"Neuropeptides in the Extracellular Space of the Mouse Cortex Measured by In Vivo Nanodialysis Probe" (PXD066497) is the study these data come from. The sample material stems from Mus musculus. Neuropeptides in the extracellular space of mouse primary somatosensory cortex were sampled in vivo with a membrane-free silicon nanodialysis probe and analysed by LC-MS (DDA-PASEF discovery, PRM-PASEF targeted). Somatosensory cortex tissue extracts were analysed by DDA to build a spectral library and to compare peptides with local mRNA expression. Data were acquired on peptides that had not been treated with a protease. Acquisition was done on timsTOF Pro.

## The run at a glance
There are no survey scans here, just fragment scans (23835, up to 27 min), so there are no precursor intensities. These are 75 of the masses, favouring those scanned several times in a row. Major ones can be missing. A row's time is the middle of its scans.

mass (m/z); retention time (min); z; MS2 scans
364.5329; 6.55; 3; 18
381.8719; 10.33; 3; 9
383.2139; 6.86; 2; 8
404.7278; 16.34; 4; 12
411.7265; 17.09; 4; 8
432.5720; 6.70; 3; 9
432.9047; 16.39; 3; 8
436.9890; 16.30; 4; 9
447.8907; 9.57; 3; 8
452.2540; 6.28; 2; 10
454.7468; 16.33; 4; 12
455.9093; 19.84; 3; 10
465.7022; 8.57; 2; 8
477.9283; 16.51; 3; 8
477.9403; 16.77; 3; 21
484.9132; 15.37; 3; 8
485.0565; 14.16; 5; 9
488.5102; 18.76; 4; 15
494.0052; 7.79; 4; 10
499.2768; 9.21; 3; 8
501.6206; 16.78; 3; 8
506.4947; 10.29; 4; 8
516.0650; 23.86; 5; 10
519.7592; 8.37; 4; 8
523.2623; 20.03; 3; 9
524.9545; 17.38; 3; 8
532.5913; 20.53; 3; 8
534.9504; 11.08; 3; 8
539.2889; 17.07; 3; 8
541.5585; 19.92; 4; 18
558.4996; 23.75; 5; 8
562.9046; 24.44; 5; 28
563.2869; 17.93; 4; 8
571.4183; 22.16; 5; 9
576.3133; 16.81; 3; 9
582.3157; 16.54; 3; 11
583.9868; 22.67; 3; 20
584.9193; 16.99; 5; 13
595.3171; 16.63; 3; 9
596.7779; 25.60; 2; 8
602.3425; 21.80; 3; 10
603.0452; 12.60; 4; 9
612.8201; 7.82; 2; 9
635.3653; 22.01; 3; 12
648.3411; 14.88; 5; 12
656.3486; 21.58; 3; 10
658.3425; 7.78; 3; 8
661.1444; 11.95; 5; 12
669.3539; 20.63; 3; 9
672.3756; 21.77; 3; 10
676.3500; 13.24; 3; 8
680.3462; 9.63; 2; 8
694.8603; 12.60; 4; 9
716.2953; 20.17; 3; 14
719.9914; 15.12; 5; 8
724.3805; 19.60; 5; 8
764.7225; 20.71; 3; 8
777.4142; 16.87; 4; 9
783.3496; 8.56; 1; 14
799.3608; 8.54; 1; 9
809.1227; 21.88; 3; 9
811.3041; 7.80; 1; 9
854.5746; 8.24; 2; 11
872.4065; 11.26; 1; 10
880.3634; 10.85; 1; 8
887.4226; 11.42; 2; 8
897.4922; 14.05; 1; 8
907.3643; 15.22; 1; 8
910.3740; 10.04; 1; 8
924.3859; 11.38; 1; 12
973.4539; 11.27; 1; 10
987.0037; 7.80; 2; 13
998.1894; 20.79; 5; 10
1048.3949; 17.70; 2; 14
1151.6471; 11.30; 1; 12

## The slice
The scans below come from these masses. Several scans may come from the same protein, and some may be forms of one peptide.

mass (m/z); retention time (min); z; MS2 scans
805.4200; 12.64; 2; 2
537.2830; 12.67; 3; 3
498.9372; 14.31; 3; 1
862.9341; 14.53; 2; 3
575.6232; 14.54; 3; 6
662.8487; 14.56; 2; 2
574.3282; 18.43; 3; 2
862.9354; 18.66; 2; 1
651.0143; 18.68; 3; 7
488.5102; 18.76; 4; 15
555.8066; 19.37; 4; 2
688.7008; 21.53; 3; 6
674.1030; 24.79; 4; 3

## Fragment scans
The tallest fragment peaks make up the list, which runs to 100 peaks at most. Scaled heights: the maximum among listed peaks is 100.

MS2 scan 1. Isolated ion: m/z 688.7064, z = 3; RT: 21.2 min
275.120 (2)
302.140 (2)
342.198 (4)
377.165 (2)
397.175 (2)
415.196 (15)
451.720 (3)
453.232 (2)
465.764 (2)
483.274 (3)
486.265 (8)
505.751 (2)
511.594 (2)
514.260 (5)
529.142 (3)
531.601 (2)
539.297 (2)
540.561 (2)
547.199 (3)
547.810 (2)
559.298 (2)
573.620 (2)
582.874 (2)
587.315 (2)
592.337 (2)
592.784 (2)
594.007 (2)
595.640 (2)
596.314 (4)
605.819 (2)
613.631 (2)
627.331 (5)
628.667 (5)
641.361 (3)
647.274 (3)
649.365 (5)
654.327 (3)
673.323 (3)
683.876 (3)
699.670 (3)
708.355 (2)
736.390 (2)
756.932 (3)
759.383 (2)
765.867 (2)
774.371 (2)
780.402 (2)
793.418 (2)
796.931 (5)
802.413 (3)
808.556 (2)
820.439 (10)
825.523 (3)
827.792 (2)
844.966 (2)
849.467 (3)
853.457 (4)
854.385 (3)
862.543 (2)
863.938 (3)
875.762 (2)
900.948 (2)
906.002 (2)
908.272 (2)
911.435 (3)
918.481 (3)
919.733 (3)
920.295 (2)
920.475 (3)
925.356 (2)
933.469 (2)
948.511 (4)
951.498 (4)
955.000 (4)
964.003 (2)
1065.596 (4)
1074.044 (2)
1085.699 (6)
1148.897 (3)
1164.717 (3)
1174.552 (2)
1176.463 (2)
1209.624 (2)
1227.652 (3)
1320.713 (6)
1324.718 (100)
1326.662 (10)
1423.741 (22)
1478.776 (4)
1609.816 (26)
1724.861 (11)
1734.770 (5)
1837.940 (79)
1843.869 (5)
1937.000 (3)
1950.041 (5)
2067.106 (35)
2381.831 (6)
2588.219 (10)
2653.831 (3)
Match: LILDWVPYINGKFKKDD 90%
Annotation: 377.165 y3; 951.498 y8; 1227.652 y10; 1423.741 y12; 1609.816 y13; 1724.861 y14; 1837.940 y15; 641.361 b5; 933.469 y8-H2O; 1209.624 y10-H2O; 605.819 y10-NH3^2+; 654.327 y11-NH3^2+; 342.198 internal ILD; 415.196 internal LDW; 514.260 internal LDWV

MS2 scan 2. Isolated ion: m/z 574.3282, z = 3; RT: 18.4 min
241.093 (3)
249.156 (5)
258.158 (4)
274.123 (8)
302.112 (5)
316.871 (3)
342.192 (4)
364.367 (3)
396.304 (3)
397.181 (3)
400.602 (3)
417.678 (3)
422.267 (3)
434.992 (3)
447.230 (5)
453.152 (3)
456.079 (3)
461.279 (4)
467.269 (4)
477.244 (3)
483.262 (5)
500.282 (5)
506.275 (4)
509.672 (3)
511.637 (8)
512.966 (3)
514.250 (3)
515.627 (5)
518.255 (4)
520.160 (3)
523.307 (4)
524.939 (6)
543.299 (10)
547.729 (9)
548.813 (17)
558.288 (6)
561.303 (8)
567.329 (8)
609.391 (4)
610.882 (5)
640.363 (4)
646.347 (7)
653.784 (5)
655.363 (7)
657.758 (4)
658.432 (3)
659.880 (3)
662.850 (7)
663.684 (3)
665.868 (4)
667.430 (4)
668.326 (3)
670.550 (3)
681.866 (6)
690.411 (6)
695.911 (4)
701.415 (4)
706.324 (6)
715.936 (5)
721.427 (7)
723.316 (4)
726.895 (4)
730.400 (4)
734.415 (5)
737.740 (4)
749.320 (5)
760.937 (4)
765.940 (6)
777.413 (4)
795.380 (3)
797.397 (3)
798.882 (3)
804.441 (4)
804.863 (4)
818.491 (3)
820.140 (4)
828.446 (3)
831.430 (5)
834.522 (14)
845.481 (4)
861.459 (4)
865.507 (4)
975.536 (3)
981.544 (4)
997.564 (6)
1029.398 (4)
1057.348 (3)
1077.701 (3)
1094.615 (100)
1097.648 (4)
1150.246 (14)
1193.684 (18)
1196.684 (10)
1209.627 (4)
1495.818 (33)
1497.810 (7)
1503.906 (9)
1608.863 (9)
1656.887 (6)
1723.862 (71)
Match: ILDWVPYINGKFKK 90%
Annotation: 422.267 y3; 721.427 y6; 834.522 y7; 997.564 y8; 1094.615 y9; 1193.684 y10; 804.441 y13^2+; 342.192 b3; 681.866 y11-NH3^2+; 447.230 internal NGKF; 461.279 internal GKFK

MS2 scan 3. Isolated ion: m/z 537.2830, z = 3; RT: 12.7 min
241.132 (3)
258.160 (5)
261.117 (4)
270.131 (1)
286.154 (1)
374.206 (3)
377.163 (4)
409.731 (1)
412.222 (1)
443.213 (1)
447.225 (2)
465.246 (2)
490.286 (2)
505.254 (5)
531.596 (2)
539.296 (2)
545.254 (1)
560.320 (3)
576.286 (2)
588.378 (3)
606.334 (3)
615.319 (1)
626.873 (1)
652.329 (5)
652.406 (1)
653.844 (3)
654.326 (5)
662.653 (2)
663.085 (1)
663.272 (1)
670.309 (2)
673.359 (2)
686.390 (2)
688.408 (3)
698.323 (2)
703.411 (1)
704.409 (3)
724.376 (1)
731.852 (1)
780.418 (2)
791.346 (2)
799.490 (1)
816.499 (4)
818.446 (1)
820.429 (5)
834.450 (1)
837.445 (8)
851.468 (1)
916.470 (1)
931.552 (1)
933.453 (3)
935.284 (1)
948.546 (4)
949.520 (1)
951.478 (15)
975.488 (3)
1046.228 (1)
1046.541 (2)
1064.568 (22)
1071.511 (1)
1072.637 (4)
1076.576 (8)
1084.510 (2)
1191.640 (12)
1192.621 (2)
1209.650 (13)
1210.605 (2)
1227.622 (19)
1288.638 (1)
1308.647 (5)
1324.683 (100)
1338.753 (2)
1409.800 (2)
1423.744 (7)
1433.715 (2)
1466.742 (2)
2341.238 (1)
Relative to scan 1, the neutral mass is about 454.27 Da lighter. The peaks in common include that scan's y3, y8 and y12.
Match: WVPYINGKFKKDD 99%
Annotation: 377.163 y3; 505.254 y4; 652.329 y5; 780.418 y6; 837.445 y7; 951.478 y8; 1064.568 y9; 1227.622 y10; 1324.683 y11; 1423.744 y12; 286.154 b2; 820.429 y7-NH3; 933.453 y8-H2O; 1046.541 y9-H2O; 1210.605 y10-NH3; 653.844 y11-H2O^2+; 654.326 y11-NH3^2+; 258.160 a2; 531.596 parent-NH3^3+; 374.206 internal PYI; 673.359 internal PYINGK

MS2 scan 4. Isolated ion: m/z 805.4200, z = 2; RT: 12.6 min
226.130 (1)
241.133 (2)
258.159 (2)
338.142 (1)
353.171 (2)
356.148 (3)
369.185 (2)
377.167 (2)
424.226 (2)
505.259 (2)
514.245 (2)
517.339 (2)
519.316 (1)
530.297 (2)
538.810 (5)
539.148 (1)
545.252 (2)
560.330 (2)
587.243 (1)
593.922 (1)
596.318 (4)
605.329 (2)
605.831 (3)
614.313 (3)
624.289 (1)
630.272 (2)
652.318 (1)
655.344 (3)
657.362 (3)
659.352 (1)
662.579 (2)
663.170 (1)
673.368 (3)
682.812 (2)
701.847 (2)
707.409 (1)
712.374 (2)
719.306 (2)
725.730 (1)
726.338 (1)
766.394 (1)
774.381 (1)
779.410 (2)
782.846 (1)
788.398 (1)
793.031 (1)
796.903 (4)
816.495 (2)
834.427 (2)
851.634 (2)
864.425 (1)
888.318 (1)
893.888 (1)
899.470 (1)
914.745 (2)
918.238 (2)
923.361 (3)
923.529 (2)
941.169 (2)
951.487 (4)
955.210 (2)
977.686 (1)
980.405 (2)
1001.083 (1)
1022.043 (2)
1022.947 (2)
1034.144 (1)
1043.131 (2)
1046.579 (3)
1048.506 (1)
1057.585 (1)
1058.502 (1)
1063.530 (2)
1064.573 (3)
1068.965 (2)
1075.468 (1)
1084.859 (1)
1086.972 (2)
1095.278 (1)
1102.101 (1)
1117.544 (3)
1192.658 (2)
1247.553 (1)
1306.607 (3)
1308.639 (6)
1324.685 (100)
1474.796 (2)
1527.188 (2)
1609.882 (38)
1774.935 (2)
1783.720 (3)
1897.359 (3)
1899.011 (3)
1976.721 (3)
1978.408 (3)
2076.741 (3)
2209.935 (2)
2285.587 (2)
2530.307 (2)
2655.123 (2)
The same neutral mass as scan 3, in a different charge state and at about the same time. The peaks in common include that scan's y3, y4, y5, y8, y9 and y11.
Match: WVPYINGKFKKDD 99%
Annotation: 377.167 y3; 505.259 y4; 652.318 y5; 951.487 y8; 1064.573 y9; 614.313 y10^2+; 1324.685 y11; 712.374 y12^2+; 659.352 b5; 1046.579 y9-H2O; 258.159 a2; 796.903 parent-NH3^2+; 673.368 internal PYINGK

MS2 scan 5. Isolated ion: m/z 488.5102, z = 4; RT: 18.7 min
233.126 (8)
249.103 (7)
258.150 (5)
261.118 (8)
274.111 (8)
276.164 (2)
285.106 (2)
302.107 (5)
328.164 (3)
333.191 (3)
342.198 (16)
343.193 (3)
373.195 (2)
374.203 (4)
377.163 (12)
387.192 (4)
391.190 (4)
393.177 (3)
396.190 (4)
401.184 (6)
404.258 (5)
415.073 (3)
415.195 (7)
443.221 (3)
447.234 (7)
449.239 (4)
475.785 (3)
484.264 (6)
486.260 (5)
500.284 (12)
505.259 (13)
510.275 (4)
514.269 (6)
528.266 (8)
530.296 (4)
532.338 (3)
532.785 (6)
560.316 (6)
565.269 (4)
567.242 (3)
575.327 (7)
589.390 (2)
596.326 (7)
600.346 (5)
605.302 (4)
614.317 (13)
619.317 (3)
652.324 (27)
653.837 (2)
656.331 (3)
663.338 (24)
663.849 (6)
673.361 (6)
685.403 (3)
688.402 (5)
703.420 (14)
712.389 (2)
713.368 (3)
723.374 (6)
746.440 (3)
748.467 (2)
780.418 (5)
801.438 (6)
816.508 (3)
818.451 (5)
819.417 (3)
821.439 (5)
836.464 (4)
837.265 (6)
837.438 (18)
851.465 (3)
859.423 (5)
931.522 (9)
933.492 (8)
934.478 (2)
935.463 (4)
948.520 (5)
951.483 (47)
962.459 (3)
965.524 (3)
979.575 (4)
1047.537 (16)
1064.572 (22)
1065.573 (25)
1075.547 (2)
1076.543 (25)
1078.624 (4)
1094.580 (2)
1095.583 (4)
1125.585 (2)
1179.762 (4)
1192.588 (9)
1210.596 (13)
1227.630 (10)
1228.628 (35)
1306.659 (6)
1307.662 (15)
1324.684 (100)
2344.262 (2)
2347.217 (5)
Against scan 1, the neutral mass is about 113.09 Da lighter. The peaks in common include scan 1's y3, y8 and y10.
Match: ILDWVPYINGKFKKDD 99%
Annotation: 377.163 y3; 505.259 y4; 652.324 y5; 780.418 y6; 837.438 y7; 951.483 y8; 1064.572 y9; 532.785 y9^2+; 1227.630 y10; 614.317 y10^2+; 1324.684 y11; 342.198 b3; 1047.537 y9-NH3; 1210.596 y10-NH3; 1306.659 y11-H2O; 1307.662 y11-NH3; 653.837 y11-H2O^2+; 333.191 internal GKF; 374.203 internal PYI; 415.195 internal LDW; 447.234 internal NGKF; 673.361 internal PYINGK; 1065.573 y9 isotope

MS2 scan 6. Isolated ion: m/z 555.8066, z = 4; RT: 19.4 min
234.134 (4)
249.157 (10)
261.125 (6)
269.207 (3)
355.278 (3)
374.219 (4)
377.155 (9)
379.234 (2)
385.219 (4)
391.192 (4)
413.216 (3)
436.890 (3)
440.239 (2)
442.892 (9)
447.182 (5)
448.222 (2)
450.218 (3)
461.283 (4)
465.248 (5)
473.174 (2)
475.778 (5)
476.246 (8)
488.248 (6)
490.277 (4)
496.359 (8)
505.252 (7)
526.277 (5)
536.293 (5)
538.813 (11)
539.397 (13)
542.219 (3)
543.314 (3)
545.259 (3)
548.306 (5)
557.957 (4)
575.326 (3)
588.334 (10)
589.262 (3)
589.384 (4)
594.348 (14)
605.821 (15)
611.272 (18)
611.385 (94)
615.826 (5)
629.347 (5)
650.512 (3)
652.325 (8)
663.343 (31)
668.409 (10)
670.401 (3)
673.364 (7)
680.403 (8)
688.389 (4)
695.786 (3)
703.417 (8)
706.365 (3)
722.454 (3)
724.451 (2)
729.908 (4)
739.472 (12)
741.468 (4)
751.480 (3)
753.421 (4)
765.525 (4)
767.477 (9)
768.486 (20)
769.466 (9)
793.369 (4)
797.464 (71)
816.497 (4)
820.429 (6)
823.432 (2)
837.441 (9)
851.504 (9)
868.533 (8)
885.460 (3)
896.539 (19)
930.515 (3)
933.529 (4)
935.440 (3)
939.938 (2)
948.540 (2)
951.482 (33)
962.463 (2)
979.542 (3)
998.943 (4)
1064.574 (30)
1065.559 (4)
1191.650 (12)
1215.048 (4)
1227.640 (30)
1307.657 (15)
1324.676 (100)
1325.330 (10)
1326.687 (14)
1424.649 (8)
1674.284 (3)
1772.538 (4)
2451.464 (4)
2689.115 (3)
Compared with scan 1, the neutral mass is about 156.10 Da heavier. The peaks in common include that scan's y8 and y10. Moved by the same mass: scan 1's b5 to 797.464 (b6 here).
Match: RLILDWVPYINGKFKKDD 99%
Annotation: 505.252 y4; 652.325 y5; 837.441 y7; 951.482 y8; 476.246 y8^2+; 1064.574 y9; 1227.640 y10; 1324.676 y11; 496.359 b4; 611.385 b5; 797.464 b6; 896.539 b7; 820.429 y7-NH3; 1307.657 y11-NH3; 355.278 a3; 769.466 a6; 868.533 a7; 461.283 internal GKFK; 488.248 internal PYIN; 673.364 internal PYINGK

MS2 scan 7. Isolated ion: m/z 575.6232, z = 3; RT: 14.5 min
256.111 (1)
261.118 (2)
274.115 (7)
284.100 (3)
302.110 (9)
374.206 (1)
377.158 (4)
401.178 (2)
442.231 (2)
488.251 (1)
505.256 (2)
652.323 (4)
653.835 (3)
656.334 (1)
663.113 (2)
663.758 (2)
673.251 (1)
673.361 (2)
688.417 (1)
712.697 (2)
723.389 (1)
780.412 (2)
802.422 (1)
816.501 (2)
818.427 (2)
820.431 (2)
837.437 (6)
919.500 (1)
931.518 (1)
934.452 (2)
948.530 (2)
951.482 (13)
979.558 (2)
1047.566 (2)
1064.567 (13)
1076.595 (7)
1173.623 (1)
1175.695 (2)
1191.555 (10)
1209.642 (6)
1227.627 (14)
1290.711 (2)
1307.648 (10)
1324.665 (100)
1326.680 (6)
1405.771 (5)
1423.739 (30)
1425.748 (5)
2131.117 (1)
Against scan 3, this peptide measures about 115.02 Da heavier. Shared peaks include that scan's y5, y6, y7, y8, y9, y10, y11 and y12. Shifted by that mass: that scan's b2 to 401.178 (b3 here).
Match: DWVPYINGKFKKDD 99%
Annotation: 377.158 y3; 505.256 y4; 652.323 y5; 780.412 y6; 837.437 y7; 951.482 y8; 1064.567 y9; 1227.627 y10; 1324.665 y11; 442.231 y11^3+; 1423.739 y12; 302.110 b2; 401.178 b3; 934.452 y8-NH3; 1307.648 y11-NH3; 653.835 y11-H2O^2+; 284.100 b2-H2O; 274.115 a2; 261.118 internal PY; 374.206 internal PYI; 673.361 internal PYINGK

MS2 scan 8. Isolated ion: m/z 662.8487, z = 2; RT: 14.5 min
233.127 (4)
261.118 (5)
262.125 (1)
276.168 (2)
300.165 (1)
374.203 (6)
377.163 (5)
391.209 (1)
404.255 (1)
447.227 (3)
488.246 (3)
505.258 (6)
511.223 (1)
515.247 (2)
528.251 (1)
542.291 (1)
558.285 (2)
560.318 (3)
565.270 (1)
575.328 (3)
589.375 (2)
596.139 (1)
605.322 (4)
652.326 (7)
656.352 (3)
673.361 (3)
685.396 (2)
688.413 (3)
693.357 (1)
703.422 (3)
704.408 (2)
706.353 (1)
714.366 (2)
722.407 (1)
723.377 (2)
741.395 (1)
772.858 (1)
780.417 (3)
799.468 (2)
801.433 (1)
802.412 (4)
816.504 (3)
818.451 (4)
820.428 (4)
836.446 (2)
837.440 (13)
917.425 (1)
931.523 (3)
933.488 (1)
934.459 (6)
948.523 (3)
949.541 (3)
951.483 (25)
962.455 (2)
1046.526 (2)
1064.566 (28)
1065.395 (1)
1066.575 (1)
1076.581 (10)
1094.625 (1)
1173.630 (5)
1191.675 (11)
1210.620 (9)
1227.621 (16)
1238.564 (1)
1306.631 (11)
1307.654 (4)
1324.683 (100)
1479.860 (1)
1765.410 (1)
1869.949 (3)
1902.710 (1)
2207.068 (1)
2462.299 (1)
Compared with scan 4, this peptide measures about 285.14 Da lighter. Recurring here: that scan's y3, y4, y5, y8 and y9. Moved by the same mass: scan 4's b5 to 374.203 (b3 here).
Match: PYINGKFKKDD 99%
Annotation: 377.163 y3; 505.258 y4; 652.326 y5; 780.417 y6; 837.440 y7; 951.483 y8; 1064.566 y9; 1227.621 y10; 261.118 b2; 374.203 b3; 488.246 b4; 673.361 b6; 820.428 b7; 948.523 b8; 934.459 y8-NH3; 802.412 b7-H2O; 1173.630 b10-H2O; 233.127 a2; 1324.683 parent; 276.168 internal KF; 300.165 internal NGK

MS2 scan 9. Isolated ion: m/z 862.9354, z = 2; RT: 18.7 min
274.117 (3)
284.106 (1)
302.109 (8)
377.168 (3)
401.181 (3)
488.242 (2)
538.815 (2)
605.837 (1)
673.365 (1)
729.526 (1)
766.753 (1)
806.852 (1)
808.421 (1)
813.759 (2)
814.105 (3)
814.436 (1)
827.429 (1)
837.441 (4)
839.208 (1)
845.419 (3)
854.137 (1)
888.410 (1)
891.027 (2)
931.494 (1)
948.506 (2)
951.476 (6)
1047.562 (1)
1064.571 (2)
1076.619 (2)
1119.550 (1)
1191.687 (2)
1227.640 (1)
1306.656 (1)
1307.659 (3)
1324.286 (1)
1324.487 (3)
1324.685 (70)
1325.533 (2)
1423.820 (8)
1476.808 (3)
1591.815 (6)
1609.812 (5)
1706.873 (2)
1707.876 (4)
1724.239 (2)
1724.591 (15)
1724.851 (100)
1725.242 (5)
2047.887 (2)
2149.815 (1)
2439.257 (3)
The same neutral mass as scan 7, in a different charge state, but 4 min later. Recurring here: scan 7's b2, b3, y3, y7, y8, y9, y10 and y11.
Match: DWVPYINGKFKKDD 99%
Annotation: 377.168 y3; 837.441 y7; 951.476 y8; 1064.571 y9; 1227.640 y10; 1324.685 y11; 1609.812 y13; 302.109 b2; 401.181 b3; 888.410 b7; 1476.808 b12; 1591.815 b13; 488.242 y4-NH3; 1047.562 y9-NH3; 1306.656 y11-H2O; 1307.659 y11-NH3; 284.106 b2-H2O; 274.117 a2; 1724.851 parent; 673.365 internal PYINGK

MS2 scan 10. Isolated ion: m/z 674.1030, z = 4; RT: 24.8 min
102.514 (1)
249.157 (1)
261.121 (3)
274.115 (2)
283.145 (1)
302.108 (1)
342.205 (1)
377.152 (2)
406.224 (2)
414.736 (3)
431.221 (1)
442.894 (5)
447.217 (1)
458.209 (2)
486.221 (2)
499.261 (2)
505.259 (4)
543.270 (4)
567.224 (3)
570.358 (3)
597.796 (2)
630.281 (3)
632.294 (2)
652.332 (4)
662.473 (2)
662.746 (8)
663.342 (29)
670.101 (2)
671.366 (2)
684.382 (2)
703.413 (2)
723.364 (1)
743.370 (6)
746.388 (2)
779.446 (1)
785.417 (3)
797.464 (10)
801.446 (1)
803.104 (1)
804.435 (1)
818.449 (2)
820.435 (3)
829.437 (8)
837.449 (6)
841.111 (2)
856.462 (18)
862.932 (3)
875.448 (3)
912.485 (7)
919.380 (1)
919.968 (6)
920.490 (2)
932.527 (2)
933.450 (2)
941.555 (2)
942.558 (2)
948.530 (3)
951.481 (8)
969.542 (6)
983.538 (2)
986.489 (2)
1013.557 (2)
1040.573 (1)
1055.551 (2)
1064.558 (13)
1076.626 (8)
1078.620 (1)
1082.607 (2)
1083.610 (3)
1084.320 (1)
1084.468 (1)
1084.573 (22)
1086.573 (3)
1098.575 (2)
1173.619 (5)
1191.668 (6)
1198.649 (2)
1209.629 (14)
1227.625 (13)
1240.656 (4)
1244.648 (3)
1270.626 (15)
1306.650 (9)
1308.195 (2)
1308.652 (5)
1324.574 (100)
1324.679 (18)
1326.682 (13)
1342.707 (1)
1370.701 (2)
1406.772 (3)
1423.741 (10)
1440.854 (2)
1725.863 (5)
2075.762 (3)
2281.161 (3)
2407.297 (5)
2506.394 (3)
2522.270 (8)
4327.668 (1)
Against scan 6, this peptide measures about 473.19 Da heavier. The peaks in common include that scan's y4, y5, y7, y8, y9, y10 and y11. Shifted by that mass: that scan's b4 to 969.542 (b8 here), b5 to 1084.573 (b9 here), b6 to 1270.626 (b10 here).
Match: ATDWRLILDWVPYINGKFKKDD 99%
Annotation: 505.259 y4; 652.332 y5; 837.449 y7; 951.481 y8; 1064.558 y9; 1227.625 y10; 1324.679 y11; 1423.741 y12; 862.932 y14^2+; 841.111 y20^3+; 743.370 b6; 856.462 b7; 969.542 b8; 1084.573 b9; 1270.626 b10; 1209.629 y10-H2O; 1306.650 y11-H2O; 1725.863 b14-NH3; 919.968 b15-H2O^2+; 1086.573 b18-NH3^2+; 941.555 a8; 458.209 internal DWR

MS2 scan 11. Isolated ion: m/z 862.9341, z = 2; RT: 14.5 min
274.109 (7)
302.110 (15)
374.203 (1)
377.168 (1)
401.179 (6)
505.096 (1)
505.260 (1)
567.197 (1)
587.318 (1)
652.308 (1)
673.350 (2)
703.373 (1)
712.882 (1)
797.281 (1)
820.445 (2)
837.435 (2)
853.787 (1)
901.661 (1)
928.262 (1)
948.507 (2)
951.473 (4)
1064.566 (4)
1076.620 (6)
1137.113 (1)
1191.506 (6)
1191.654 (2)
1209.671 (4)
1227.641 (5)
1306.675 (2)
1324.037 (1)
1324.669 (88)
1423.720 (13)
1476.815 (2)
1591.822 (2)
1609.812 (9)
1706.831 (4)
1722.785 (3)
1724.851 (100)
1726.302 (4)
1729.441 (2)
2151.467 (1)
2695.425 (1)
The same precursor as scan 9, but 4 min earlier. The peaks in common include scan 9's b13, y3, y7, y8, y9, y10, y11 and y13.
Match: DWVPYINGKFKKDD 99%
Annotation: 377.168 y3; 505.260 y4; 837.435 y7; 951.473 y8; 1064.566 y9; 1227.641 y10; 1324.669 y11; 1423.720 y12; 1609.812 y13; 302.110 b2; 401.179 b3; 1476.815 b12; 1591.822 b13; 1306.675 y11-H2O; 703.373 y12-H2O^2+; 1724.851 parent; 374.203 internal PYI

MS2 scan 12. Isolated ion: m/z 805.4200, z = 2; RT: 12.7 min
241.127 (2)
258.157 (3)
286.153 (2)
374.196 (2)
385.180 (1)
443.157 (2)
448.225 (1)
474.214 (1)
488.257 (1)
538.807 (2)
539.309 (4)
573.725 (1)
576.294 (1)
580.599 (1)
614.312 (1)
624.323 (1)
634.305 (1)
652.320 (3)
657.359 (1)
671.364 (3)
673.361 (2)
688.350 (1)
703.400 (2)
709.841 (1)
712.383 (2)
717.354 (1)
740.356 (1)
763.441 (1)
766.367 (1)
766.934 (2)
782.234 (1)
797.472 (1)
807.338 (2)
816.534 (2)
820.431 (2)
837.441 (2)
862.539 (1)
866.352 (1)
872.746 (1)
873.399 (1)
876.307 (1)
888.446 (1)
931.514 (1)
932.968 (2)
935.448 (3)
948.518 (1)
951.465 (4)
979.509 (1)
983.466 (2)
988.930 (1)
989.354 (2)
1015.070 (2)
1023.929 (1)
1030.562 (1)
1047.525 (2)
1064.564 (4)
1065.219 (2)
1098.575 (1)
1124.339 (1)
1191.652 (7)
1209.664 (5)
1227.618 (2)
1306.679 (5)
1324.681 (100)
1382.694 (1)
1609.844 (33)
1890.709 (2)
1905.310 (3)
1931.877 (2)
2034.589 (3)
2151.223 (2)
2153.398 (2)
Same precursor as scan 4 and at about the same time. Shared peaks include scan 4's y5, y8, y9, y10^2+, y11 and y12^2+.
Match: WVPYINGKFKKDD 99%
Annotation: 652.320 y5; 837.441 y7; 951.465 y8; 1064.564 y9; 1227.618 y10; 614.312 y10^2+; 1324.681 y11; 712.383 y12^2+; 286.153 b2; 634.305 y5-H2O; 820.431 y7-NH3; 1047.525 y9-NH3; 1306.679 y11-H2O; 258.157 a2; 673.361 internal PYINGK

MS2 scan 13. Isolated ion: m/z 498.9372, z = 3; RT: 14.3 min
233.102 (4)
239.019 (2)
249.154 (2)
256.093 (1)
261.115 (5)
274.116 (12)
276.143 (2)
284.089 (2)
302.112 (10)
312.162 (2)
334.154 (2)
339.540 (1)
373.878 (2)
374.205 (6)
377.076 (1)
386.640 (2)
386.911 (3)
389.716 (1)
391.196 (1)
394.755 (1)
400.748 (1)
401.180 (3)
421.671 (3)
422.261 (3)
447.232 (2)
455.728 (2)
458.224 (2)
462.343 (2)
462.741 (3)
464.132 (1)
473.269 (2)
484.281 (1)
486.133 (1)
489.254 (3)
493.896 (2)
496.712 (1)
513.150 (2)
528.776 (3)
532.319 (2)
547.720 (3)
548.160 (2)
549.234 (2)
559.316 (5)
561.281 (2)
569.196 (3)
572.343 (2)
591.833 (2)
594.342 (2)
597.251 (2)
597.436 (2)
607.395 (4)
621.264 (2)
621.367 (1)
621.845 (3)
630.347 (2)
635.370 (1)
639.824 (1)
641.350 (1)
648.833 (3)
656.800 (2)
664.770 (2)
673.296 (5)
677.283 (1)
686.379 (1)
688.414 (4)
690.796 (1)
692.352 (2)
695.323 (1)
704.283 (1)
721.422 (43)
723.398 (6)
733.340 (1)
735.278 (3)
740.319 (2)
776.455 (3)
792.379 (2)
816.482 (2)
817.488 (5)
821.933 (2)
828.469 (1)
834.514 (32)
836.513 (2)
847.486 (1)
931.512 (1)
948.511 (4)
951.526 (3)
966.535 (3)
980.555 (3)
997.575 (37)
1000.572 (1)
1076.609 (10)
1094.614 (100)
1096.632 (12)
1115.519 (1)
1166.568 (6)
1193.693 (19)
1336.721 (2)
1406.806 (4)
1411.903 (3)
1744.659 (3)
Against scan 2, this peptide measures about 226.17 Da lighter. Shared peaks include scan 2's y6, y7, y8, y9 and y10.
Match: DWVPYINGKFKK 99%
Annotation: 607.395 y5; 721.422 y6; 834.514 y7; 997.575 y8; 1094.614 y9; 1193.693 y10; 302.112 b2; 401.180 b3; 817.488 y7-NH3; 980.555 y8-NH3; 274.116 a2; 374.205 internal PYI; 391.196 internal YIN; 447.232 internal NGKF; 473.269 internal VPYI

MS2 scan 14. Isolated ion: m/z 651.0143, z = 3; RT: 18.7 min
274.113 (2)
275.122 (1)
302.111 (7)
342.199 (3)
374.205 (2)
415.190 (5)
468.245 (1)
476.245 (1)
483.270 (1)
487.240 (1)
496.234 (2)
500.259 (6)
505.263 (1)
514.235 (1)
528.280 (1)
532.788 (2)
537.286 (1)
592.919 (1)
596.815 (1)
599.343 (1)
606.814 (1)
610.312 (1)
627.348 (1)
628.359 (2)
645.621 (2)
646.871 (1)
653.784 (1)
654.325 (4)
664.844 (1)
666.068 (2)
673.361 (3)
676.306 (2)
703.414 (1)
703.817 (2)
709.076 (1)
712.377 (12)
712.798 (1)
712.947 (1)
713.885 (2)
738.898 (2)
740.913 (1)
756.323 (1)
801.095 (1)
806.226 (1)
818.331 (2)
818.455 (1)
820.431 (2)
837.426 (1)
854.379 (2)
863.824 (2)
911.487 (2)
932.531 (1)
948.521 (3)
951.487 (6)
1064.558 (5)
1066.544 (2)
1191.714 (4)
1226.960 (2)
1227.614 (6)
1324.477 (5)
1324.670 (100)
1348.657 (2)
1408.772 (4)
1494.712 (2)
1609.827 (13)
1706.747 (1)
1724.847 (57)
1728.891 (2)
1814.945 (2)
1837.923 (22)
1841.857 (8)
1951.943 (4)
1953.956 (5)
The same neutral mass as scan 5, at another charge and at about the same time. Shared peaks include scan 5's b3, y4, y7, y8, y9, y9^2+, y10 and y11.
Match: ILDWVPYINGKFKKDD 99%
Annotation: 505.263 y4; 837.426 y7; 951.487 y8; 476.245 y8^2+; 1064.558 y9; 532.788 y9^2+; 1227.614 y10; 1324.670 y11; 712.377 y12^2+; 1609.827 y13; 1724.847 y14; 1837.923 y15; 342.199 b3; 528.280 b4; 627.348 b5; 487.240 y4-H2O; 820.431 y7-NH3; 654.325 y11-NH3^2+; 302.111 internal DW; 374.205 internal PYI; 673.361 internal PYINGK

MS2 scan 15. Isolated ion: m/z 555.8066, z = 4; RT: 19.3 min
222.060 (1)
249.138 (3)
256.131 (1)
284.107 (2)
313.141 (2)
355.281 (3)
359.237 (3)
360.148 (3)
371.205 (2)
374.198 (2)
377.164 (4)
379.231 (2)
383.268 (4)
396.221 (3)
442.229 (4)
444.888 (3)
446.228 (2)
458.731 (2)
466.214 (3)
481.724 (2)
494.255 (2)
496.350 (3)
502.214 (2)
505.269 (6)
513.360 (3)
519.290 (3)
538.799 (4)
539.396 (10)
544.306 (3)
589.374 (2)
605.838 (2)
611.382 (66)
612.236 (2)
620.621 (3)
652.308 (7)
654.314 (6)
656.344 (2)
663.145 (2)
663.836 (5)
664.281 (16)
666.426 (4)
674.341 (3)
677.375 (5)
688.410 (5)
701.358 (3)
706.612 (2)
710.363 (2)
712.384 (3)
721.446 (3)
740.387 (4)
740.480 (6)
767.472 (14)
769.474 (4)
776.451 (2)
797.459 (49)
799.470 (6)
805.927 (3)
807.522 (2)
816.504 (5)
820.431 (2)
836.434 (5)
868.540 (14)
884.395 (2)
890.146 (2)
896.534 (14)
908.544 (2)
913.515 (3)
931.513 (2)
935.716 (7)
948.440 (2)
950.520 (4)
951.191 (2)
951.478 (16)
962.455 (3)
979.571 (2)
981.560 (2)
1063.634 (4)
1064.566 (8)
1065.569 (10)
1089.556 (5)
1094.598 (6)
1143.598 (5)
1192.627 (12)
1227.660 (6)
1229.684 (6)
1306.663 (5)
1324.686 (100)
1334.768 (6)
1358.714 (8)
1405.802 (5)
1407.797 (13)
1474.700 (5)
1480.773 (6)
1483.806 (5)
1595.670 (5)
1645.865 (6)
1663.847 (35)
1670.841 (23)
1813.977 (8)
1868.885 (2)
Same precursor as scan 6 and at about the same time. The peaks in common include scan 6's b4, b5, b6, b7, y8, y9, y10 and y11.
Match: RLILDWVPYINGKFKKDD 90%
Annotation: 377.164 y3; 505.269 y4; 951.478 y8; 1064.566 y9; 1227.660 y10; 1324.686 y11; 442.229 y11^3+; 712.384 y12^2+; 383.268 b3; 496.350 b4; 611.382 b5; 797.459 b6; 896.534 b7; 820.431 y7-NH3; 1306.663 y11-H2O; 776.451 b13-NH3^2+; 913.515 b15-H2O^2+; 355.281 a3; 868.540 a7; 519.290 internal FKKD; 1065.569 y9 isotope

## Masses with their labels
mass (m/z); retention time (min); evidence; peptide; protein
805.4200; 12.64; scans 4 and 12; WVPYINGKFKKDD; Uqcr11
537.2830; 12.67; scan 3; WVPYINGKFKKDD; Uqcr11
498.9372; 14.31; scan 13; DWVPYINGKFKK; Uqcr11
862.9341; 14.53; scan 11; DWVPYINGKFKKDD; Uqcr11
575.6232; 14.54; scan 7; DWVPYINGKFKKDD; Uqcr11
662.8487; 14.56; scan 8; PYINGKFKKDD; Uqcr11
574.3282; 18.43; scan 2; ILDWVPYINGKFKK; Uqcr11
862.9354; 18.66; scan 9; DWVPYINGKFKKDD; Uqcr11
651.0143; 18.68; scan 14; ILDWVPYINGKFKKDD; Uqcr11
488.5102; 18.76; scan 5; ILDWVPYINGKFKKDD; Uqcr11
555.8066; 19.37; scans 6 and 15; RLILDWVPYINGKFKKDD; Uqcr11
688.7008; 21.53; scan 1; LILDWVPYINGKFKKDD; Uqcr11
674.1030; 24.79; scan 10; ATDWRLILDWVPYINGKFKKDD; Uqcr11

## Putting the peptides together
- Scans 1, 2, 3, 4, 5, 6, 7, 8, 9, 10, 11, 12, 13, 14 and 15: 9 peptides of Cytochrome b-c1 complex subunit 10 (Uqcr11, Q9CPX8). These scans cover residues 35-56 of its 56 residues.